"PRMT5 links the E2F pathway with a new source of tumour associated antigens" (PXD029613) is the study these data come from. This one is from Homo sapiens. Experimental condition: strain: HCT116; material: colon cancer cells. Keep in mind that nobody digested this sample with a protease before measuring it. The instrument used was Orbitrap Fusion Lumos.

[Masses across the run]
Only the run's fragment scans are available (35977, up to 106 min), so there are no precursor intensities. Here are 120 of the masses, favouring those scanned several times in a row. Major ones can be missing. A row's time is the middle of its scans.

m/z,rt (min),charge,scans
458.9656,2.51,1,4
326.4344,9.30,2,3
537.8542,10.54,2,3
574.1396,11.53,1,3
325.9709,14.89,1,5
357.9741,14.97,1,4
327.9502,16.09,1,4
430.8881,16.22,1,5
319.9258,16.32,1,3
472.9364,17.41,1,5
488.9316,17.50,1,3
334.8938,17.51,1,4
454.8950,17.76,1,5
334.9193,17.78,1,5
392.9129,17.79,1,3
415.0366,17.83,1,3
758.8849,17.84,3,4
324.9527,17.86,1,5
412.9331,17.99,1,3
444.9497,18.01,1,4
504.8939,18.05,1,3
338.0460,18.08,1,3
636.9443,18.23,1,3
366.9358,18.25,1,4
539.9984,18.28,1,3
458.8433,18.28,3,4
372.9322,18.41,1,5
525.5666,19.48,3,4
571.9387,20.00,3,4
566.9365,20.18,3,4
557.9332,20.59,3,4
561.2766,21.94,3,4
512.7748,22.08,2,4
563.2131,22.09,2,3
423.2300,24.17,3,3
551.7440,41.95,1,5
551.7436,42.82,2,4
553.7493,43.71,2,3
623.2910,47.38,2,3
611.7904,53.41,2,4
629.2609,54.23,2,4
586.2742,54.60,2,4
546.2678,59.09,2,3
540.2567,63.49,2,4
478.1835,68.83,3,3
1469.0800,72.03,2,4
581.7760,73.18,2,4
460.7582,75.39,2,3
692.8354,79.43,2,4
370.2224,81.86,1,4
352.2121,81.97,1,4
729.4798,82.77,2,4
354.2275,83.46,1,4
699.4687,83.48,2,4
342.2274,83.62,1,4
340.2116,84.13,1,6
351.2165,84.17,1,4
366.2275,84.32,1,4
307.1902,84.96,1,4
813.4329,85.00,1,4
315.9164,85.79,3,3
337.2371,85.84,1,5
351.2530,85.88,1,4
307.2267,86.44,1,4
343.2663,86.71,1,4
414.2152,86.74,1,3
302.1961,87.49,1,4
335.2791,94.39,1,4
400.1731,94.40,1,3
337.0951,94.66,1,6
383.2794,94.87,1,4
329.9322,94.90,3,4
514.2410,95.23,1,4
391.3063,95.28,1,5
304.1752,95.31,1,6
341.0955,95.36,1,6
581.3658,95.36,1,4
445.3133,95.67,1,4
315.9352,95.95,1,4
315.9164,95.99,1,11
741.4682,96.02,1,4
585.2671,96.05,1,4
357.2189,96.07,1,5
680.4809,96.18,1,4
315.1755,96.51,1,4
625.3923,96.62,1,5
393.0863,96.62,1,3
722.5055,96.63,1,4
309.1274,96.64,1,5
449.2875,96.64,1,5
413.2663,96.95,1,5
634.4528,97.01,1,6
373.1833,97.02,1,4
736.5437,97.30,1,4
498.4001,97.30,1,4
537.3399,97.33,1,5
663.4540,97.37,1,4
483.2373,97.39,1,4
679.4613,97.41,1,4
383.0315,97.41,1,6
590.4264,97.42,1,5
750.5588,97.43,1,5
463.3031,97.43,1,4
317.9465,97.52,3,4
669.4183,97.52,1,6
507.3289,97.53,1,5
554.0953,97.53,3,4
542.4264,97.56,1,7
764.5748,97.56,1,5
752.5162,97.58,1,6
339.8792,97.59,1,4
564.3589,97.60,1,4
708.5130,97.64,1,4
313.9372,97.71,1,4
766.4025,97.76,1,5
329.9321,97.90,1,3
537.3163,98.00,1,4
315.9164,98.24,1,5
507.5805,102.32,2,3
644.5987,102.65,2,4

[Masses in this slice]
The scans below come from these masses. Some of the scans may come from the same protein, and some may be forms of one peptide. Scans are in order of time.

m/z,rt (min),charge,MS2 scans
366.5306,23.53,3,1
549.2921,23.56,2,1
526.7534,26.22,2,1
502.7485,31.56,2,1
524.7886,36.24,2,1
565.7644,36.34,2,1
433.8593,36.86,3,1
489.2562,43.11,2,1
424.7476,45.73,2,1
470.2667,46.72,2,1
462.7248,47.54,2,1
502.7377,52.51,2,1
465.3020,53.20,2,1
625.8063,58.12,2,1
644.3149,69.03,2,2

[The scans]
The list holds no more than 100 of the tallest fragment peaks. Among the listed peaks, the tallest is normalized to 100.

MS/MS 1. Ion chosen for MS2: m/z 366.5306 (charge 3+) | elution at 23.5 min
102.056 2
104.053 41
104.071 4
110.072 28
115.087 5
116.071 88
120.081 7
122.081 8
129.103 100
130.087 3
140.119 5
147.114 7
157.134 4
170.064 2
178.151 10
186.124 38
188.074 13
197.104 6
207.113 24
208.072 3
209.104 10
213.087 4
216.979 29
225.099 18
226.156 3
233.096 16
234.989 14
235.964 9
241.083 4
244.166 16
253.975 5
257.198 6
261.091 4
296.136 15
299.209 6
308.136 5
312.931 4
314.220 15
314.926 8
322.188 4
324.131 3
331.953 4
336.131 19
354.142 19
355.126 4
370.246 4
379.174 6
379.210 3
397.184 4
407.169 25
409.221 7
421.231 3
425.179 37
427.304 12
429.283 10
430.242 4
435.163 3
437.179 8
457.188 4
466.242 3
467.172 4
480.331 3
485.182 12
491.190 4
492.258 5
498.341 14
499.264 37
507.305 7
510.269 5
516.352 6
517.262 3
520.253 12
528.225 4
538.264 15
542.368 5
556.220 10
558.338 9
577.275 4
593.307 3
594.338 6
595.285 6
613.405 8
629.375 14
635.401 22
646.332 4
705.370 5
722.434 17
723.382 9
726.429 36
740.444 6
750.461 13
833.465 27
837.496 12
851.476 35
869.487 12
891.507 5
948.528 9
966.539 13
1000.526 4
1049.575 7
Putative IDs: {"MESHAIGKKP": "99%"}
Annotation:
102.056,immonium E
104.053,immonium M
110.072,immonium H
116.071,y1
226.156,y2-H2O
233.096,a2
244.166,y2
261.091,b2
296.136,SHA internal
299.209,IGK internal
314.220,GKK internal
322.188,HAI internal
336.131,ESH-H2O internal
354.142,ESH internal
370.246,AIGK internal
379.210,HAIG internal
409.221,SHAI internal
425.179,ESHA internal
427.304,IGKK internal
429.283,y4
457.188,a4
467.172,b4-H2O
485.182,b4
528.225,a5
542.368,y5
556.220,b5
613.405,y6
750.461,y7
837.496,y8
948.528,y9-H2O
966.539,y9

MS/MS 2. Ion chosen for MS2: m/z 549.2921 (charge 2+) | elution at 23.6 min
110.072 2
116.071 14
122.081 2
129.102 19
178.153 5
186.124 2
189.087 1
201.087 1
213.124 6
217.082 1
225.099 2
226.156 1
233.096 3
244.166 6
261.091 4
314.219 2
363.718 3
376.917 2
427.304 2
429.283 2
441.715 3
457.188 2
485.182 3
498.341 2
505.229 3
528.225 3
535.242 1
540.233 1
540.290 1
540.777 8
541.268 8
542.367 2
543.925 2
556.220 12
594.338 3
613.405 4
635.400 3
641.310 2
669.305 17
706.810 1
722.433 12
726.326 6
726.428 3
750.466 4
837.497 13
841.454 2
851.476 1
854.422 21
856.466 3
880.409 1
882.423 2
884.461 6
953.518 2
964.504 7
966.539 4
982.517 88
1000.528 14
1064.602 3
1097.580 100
The same neutral mass as scan 1, at another charge and at about the same time. Shared peaks include scan 1's y1, y2, y4, y5, y6, y7, y8 and y9.
Putative IDs: {"MESHAIGKKP": "99%"}
Annotation:
110.072,immonium H
116.071,y1
186.124,GK internal
189.087,ES-CO internal
217.082,ES internal
225.099,SH internal
226.156,y2-H2O
233.096,a2
244.166,y2
261.091,b2
314.219,GKK internal
427.304,IGKK internal
429.283,y4
457.188,a4
485.182,b4
528.225,a5
540.290,parent-H2O^2
540.777,parent-NH3^2
542.367,y5
556.220,b5
613.405,y6
641.310,a6
669.305,b6
726.326,b7
750.466,y7
837.497,y8
854.422,b8
964.504,b9-H2O
966.539,y9
982.517,b9
1097.580,parent

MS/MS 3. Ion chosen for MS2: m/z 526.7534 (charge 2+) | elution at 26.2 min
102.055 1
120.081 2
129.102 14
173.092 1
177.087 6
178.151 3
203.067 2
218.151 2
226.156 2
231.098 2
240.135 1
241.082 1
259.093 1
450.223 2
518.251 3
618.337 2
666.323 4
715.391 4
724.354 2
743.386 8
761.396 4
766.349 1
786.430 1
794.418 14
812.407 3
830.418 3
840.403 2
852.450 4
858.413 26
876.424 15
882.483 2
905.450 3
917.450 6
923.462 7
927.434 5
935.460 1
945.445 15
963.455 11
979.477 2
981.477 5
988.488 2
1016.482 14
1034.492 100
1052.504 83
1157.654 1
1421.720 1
Putative IDs: {"EEKRAFDSA": "90%", "EEKFRADTG": "5%"}
Annotation (first sequence):
102.055,a1
120.081,immonium F
177.087,y2
231.098,a2
241.082,b2-H2O
259.093,b2
666.323,y6
743.386,b6-H2O
761.396,b6
794.418,y7
858.413,b7-H2O
876.424,b7
905.450,y8-H2O
923.462,y8
935.460,a8
945.445,b8-H2O
963.455,b8
1052.504,parent

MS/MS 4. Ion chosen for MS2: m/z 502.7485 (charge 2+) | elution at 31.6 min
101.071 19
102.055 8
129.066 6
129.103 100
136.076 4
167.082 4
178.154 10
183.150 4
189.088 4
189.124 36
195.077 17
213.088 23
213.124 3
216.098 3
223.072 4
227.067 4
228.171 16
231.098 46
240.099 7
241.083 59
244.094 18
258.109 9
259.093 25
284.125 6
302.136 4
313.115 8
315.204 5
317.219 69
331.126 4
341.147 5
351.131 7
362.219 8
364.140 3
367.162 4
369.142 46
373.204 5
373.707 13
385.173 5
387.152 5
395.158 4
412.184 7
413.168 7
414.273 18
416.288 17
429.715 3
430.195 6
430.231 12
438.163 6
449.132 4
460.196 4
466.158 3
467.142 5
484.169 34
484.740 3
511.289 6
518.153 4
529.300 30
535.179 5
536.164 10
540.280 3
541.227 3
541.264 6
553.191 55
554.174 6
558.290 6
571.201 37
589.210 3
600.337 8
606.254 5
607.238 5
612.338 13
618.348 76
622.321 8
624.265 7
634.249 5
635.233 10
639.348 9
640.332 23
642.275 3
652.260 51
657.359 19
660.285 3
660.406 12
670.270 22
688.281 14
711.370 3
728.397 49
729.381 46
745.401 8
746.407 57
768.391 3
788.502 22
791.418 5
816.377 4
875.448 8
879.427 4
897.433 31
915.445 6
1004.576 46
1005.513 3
Putative IDs: {"EEQDSVKVA": "99%"}
Annotation:
101.071,immonium Q
102.055,a1
189.124,y2
216.098,QD-CO internal
228.171,VK internal
231.098,a2
240.099,EQ-H2O internal
241.083,b2-H2O
244.094,QD internal
258.109,EQ internal
259.093,b2
284.125,DSV-H2O internal
302.136,DSV internal
313.115,QDS-H2O internal
315.204,SVK internal
317.219,y3
331.126,QDS internal
369.142,b3-H2O
373.707,y7^2
387.152,b3
414.273,SVKV internal
416.288,y4
429.715,y8-NH3^2
430.195,QDSV internal
430.231,DSVK internal
484.169,b4-H2O
571.201,b5-H2O
589.210,b5
600.337,y6-H2O
618.348,y6
660.285,a6
670.270,b6-H2O
688.281,b6
728.397,y7-H2O
729.381,y7-NH3
746.407,y7
816.377,b7
875.448,y8
897.433,b8-H2O
915.445,b8

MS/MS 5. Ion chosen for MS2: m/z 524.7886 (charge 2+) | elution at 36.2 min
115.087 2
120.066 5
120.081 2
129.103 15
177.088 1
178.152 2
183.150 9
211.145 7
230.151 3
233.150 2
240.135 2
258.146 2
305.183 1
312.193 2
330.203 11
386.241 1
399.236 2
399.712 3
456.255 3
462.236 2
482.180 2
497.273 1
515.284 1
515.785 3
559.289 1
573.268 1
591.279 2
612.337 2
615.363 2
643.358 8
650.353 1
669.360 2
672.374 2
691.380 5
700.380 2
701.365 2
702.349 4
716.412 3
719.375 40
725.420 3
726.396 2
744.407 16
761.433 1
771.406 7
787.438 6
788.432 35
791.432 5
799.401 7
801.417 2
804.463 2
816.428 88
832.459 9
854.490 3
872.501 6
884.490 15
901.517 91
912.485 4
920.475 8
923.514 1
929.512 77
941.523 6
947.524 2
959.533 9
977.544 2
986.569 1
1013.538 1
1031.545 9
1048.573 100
Putative IDs: {"KEKEGFPIT": "99%"}
Annotation:
120.066,y1
120.081,immonium F
183.150,PI-CO internal
211.145,PI internal
230.151,a2
233.150,y2
240.135,b2-H2O
258.146,b2
312.193,y3-H2O
330.203,y3
386.241,b3
399.712,b7-H2O^2
456.255,b8-H2O^2
462.236,KEGF internal
497.273,b4-H2O
515.284,b4
515.785,parent-H2O^2
691.380,a6
701.365,b6-H2O
702.349,b6-NH3
719.375,b6
788.432,a7
791.432,y7
799.401,b7-NH3
816.428,b7
901.517,a8
912.485,b8-NH3
920.475,y8
929.512,b8
1048.573,parent
Probable second peptide in the scan: RELPFTKSA, charge 2, m/z 524.79; its peaks: y2 177.088, y3 305.183, b3 399.236, b5 643.358, y6 650.353, b6 744.407, b7 872.501, b8 959.533

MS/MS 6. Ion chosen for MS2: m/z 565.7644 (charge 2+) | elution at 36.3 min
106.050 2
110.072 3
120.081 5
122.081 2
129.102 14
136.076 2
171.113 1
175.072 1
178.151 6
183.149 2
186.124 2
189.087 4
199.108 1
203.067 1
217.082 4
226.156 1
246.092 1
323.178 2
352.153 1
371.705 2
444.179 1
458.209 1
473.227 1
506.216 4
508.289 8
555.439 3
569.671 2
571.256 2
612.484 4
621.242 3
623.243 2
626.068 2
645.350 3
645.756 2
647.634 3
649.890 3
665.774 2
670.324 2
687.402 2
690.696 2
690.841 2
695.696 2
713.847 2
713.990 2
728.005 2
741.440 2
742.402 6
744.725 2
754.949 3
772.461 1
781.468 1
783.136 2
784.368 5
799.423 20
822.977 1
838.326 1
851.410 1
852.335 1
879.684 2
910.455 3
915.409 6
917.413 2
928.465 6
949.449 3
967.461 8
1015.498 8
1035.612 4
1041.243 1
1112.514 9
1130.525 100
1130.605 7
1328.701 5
Putative IDs: {"DSEGPHGLRY": "99%"}
Annotation:
110.072,immonium H
136.076,immonium Y
175.072,a2
203.067,b2
323.178,y5^2
371.705,y6^2
508.289,y4
623.243,b6
645.350,y5
742.402,y6
799.423,y7
910.455,y8-H2O
928.465,y8
949.449,b9
1015.498,y9
1130.525,parent

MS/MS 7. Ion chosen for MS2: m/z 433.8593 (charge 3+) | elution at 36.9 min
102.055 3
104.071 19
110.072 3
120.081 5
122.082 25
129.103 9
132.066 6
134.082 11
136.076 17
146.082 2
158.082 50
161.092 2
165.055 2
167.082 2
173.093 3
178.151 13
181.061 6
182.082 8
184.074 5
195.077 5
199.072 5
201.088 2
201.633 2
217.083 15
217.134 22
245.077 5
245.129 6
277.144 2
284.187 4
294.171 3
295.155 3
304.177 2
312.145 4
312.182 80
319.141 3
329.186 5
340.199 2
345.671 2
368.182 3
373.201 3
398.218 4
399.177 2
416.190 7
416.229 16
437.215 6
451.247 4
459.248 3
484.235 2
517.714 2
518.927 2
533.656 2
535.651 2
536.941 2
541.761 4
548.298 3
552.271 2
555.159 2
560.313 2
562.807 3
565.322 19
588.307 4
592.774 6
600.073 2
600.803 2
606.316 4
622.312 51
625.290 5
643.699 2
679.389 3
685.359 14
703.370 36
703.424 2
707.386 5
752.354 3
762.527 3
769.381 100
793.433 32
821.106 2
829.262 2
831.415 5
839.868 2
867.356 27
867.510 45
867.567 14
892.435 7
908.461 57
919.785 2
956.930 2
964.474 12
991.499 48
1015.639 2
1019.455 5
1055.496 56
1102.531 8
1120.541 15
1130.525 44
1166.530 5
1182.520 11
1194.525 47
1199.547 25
Putative IDs: {"DEM(+15.99)DLDRRAY": "99%"}
Annotation:
102.055,immonium E
136.076,immonium Y
182.082,y1
217.083,a2
245.077,b2
548.298,y4-NH3
565.322,y4
592.774,y9^2
793.433,y6
908.461,y7
991.499,y8-CH4SO
1055.496,y8
1120.541,y9-CH4SO
1166.530,y9-H2O

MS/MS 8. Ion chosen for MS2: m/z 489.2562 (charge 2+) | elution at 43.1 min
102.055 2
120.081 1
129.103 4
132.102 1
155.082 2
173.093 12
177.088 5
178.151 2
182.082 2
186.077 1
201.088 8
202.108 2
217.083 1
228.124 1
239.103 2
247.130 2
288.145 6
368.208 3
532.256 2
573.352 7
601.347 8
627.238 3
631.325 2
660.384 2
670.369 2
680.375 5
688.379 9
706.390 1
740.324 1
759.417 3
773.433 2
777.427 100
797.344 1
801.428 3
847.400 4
Putative IDs: {"AEPSRFISA": "90%"}
Annotation:
102.055,immonium E
120.081,immonium F
173.093,a2
177.088,y2
201.088,b2
601.347,PSRFI internal
680.375,y6
688.379,PSRFIS internal
759.417,y7-H2O
773.433,a7
777.427,y7
801.428,b7

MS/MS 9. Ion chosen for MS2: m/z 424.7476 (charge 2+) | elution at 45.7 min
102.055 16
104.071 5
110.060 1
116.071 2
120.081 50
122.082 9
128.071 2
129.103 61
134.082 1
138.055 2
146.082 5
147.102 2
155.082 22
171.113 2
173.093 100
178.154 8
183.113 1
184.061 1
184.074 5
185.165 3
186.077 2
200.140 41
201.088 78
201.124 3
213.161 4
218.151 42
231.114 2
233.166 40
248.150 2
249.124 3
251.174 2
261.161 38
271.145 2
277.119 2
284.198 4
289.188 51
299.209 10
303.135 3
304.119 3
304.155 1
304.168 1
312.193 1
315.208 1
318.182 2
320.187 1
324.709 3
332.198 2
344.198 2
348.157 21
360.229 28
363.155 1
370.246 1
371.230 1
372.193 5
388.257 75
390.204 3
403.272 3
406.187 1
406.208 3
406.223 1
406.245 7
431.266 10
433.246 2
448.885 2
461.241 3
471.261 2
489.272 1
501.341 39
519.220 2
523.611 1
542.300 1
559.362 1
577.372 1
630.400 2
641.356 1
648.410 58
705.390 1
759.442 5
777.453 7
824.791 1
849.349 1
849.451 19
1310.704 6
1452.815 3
Putative IDs: {"AEFIVAKA": "99%"}
Annotation:
102.055,immonium E
120.081,immonium F
171.113,VA internal
173.093,a2
185.165,IV-CO internal
200.140,y2-H2O
201.088,b2
201.124,y2-NH3
213.161,IV internal
218.151,y2
233.166,FI-CO internal
249.124,EF-CO internal
251.174,y5^2
261.161,FI internal
277.119,EF internal
284.198,IVA internal
289.188,y3
299.209,VAK internal
324.709,y6^2
348.157,b3
360.229,FIV internal
370.246,y4-H2O
371.230,y4-NH3
372.193,EFI-H2O internal
388.257,y4
390.204,EFI internal
431.266,FIVA internal
433.246,a4
461.241,b4
489.272,EFIV internal
501.341,y5
542.300,b5-H2O
648.410,y6
759.442,b7
777.453,y7

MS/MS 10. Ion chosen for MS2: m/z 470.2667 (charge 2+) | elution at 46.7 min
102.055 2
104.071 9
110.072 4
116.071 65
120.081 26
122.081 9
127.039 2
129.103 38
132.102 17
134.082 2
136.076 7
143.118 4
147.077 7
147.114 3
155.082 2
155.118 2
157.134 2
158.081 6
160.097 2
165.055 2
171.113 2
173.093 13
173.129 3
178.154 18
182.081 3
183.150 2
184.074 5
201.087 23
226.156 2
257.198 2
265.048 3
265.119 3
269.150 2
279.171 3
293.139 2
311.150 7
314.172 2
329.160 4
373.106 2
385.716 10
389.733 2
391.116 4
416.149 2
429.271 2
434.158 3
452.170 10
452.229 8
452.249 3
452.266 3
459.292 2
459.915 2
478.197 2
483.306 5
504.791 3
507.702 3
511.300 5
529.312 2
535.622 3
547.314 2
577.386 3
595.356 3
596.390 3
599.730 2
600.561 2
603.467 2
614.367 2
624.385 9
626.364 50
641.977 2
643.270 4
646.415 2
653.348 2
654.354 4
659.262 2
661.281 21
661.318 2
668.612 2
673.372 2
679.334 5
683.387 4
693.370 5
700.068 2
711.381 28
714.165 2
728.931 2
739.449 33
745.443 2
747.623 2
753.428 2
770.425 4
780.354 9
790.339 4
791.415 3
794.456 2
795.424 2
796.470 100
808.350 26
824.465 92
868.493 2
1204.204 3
Putative IDs: {"AELPRGSIP": "99%"}
Annotation:
102.055,immonium E
116.071,y1
173.093,a2
201.087,b2
314.172,b3
511.300,y5-H2O
529.312,y5
626.364,y6
683.387,a7
693.370,b7-H2O
711.381,b7
739.449,y7
796.470,a8
824.465,b8
868.493,y8

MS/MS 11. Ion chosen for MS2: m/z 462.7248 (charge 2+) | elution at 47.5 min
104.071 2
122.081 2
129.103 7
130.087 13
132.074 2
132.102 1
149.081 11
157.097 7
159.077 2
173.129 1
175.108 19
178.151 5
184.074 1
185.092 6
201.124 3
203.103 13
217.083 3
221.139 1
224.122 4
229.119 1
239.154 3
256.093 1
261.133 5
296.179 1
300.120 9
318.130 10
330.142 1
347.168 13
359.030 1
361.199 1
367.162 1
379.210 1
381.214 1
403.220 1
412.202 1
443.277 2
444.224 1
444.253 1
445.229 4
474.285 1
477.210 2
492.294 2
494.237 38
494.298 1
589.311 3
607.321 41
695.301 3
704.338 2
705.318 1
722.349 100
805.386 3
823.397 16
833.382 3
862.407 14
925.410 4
Putative IDs: {"TTDLFGRD": "99%"}
Annotation:
175.108,a2
185.092,b2-H2O
201.124,DL-CO internal
203.103,b2
217.083,TD internal
229.119,DL internal
300.120,b3-H2O
318.130,b3
330.142,y3-NH3
347.168,y3
361.199,FGR internal
412.202,y7^2
474.285,LFGR internal
477.210,y4-NH3
494.237,y4
589.311,y5-H2O
607.321,y5
704.338,y6-H2O
705.318,y6-NH3
722.349,y6
805.386,y7-H2O
823.397,y7

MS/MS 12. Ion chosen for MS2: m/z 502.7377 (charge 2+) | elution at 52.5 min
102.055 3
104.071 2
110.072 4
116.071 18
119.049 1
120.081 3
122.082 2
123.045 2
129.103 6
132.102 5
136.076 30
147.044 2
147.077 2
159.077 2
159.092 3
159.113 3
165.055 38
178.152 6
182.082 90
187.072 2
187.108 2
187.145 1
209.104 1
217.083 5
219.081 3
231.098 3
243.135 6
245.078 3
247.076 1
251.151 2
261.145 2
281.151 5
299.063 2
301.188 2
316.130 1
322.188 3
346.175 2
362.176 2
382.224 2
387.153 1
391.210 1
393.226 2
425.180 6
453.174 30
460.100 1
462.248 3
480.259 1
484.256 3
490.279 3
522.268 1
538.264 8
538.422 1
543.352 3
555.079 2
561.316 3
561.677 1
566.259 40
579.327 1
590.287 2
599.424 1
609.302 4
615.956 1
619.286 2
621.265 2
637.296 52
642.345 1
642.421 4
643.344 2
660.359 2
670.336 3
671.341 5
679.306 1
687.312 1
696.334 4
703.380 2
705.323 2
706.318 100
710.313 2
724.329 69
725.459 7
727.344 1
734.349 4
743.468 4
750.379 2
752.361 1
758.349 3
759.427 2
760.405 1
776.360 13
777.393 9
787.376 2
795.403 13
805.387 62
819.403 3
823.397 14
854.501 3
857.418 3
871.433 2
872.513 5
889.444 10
Putative IDs: {"DEAHLASVY": "99%"}
Annotation:
102.055,immonium E
110.072,immonium H
136.076,immonium Y
159.077,AS internal
159.113,SV-CO internal
182.082,y1
187.108,SV internal
209.104,AH internal
217.083,a2
245.078,b2
251.151,HL internal
281.151,y2
322.188,AHL internal
393.226,AHLA internal
425.180,a4
453.174,b4
538.264,a5
566.259,b5
609.302,a6
619.286,b6-H2O
637.296,b6
696.334,a7
706.318,b7-H2O
724.329,b7
760.405,y7
795.403,a8
805.387,b8-H2O
823.397,b8
871.433,y8-H2O
889.444,y8

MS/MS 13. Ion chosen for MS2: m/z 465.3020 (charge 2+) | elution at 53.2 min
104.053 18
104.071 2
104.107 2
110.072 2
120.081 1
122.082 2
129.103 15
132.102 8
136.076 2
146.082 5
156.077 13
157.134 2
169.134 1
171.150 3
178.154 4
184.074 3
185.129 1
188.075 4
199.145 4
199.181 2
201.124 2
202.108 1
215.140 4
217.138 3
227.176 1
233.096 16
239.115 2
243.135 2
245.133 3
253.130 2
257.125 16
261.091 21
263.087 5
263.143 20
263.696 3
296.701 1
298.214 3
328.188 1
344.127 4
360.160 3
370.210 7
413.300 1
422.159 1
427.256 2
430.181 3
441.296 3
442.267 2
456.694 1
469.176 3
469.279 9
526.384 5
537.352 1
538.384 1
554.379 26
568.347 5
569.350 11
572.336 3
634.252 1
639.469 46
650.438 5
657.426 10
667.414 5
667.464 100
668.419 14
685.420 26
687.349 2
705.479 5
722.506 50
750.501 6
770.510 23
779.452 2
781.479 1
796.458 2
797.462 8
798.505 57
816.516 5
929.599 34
Putative IDs: {"KRGVLLML": "95%"}
Annotation:
104.053,immonium M
132.102,y1
245.133,y2-H2O
263.143,y2
413.300,a4
441.296,b4
526.384,a5
537.352,b5-NH3
554.379,b5
639.469,a6
650.438,b6-NH3
667.464,b6
770.510,a7
781.479,b7-NH3
798.505,b7
929.599,parent
Probable second peptide in the scan: MEVVVITH, charge 2, m/z 464.25; its peaks: y1 156.077, y2 257.125, b2 261.091, b3 360.160, y3 370.210, y4 469.279, y5 568.347, y6 667.414, y7 796.458

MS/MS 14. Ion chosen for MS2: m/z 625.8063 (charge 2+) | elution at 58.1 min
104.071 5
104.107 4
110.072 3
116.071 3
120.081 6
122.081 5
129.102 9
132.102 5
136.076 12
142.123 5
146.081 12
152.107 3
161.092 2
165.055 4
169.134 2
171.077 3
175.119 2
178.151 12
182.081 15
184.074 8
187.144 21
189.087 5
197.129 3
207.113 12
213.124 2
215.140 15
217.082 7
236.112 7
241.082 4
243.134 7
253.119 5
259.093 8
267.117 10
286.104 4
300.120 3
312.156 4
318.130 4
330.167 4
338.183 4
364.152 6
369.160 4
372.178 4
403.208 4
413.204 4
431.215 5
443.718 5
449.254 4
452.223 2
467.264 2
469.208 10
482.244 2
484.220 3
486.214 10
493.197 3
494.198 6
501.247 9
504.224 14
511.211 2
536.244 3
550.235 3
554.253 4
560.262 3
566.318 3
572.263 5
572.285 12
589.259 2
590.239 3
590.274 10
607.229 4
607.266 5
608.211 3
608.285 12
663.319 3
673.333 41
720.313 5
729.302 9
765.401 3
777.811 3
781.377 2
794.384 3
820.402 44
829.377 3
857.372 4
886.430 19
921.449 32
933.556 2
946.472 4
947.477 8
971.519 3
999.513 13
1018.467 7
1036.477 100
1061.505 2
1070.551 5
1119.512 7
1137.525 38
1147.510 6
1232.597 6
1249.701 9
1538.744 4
Putative IDs: {"LTDTFTAYYR": "99%"}
Annotation:
120.081,immonium F
136.076,immonium Y
175.119,y1
187.144,a2
189.087,TD-CO internal
197.129,b2-H2O
215.140,b2
217.082,TD internal
300.120,TDT-H2O internal
312.156,b3-H2O
318.130,TDT internal
330.167,b3
338.183,y2
364.152,DTF internal
413.204,b4-H2O
431.215,b4
452.223,y7-H2O^2
484.220,y3-NH3
501.247,y3
572.285,y4
673.333,y5
820.402,y6
921.449,y7
1018.467,y8-H2O
1036.477,y8
1119.512,y9-H2O
1137.525,y9

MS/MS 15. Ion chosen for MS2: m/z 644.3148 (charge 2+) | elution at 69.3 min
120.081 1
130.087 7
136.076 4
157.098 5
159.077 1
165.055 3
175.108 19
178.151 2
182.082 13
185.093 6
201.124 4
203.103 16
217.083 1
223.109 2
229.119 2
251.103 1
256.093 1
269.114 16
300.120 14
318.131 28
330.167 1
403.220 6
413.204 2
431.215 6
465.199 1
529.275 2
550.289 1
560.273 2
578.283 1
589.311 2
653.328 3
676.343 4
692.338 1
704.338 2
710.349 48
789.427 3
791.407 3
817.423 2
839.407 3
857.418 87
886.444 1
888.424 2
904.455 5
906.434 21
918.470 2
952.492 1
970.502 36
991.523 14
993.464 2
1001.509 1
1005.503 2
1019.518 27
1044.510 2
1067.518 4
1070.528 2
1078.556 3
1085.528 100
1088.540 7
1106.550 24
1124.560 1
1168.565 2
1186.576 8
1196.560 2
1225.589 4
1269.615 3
Compared with scan 11, the neutral mass is about 363.18 Da heavier. Recurring here: scan 11's b2 and b3. Moved by the same mass: that scan's y3 to 710.349 (y6 here), y4 to 857.418 (y7 here), y5 to 970.502 (y8 here), y6 to 1085.528 (y9 here), y7 to 1186.576 (y10 here).
Putative IDs: {"TTDLFGRDLSY": "99%"}
Annotation:
120.081,immonium F
136.076,immonium Y
175.108,a2
182.082,y1
185.093,b2-H2O
201.124,LS internal
203.103,b2
217.083,TD internal
229.119,DL internal
251.103,y2-H2O
269.114,y2
300.120,b3-H2O
318.131,b3
330.167,TDL internal
403.220,a4
413.204,b4-H2O
431.215,b4
550.289,a5
560.273,b5-H2O
578.283,b5
653.328,y5
692.338,y6-H2O
710.349,y6
791.407,b7
839.407,y7-H2O
857.418,y7
888.424,b8-H2O
906.434,b8
952.492,y8-H2O
970.502,y8
991.523,a9
1001.509,b9-H2O
1019.518,b9
1067.518,y9-H2O
1078.556,a10
1085.528,y9
1088.540,b10-H2O
1106.550,b10
1168.565,y10-H2O
1186.576,y10

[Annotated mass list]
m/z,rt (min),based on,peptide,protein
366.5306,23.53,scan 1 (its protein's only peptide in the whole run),MESHAIGKKP,SNAPC3 (rests on one peptide)
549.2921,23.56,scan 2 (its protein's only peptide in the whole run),MESHAIGKKP,SNAPC3 (rests on one peptide)
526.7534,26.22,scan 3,EEKRAFDSA,IMMT
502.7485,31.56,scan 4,EEQDSVKVA,CLPTM1
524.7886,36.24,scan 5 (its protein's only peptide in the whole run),KEKEGFPIT,CDK11A (or a close relative) (rests on one peptide)
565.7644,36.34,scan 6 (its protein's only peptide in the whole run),DSEGPHGLRY,GGACT (rests on one peptide)
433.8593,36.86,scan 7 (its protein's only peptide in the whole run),DEM(+15.99)DLDRRAY,MUTYH (rests on one peptide)
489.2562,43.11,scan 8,AEPSRFISA,COLGALT1
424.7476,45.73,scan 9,AEFIVAKA,PSMD3
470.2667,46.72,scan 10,AELPRGSIP,MCM6
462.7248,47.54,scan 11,TTDLFGRD,HNRNPF
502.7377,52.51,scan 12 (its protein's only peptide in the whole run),DEAHLASVY,TRIM23 (rests on one peptide)
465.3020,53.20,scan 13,KRGVLLML,MCM6
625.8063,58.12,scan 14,LTDTFTAYYR,TPGS2
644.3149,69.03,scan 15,TTDLFGRDLSY,HNRNPF

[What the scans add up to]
- Scans 10 and 13: 2 peptides of DNA replication licensing factor MCM6 (MCM6, Q14566). These scans cover residues 213-221 and 365-372 of its 821 residues.
- Scans 11 and 15: 2 peptides of Heterogeneous nuclear ribonucleoprotein F (HNRNPF, P52597). These scans cover residues 256-266 of its 415 residues.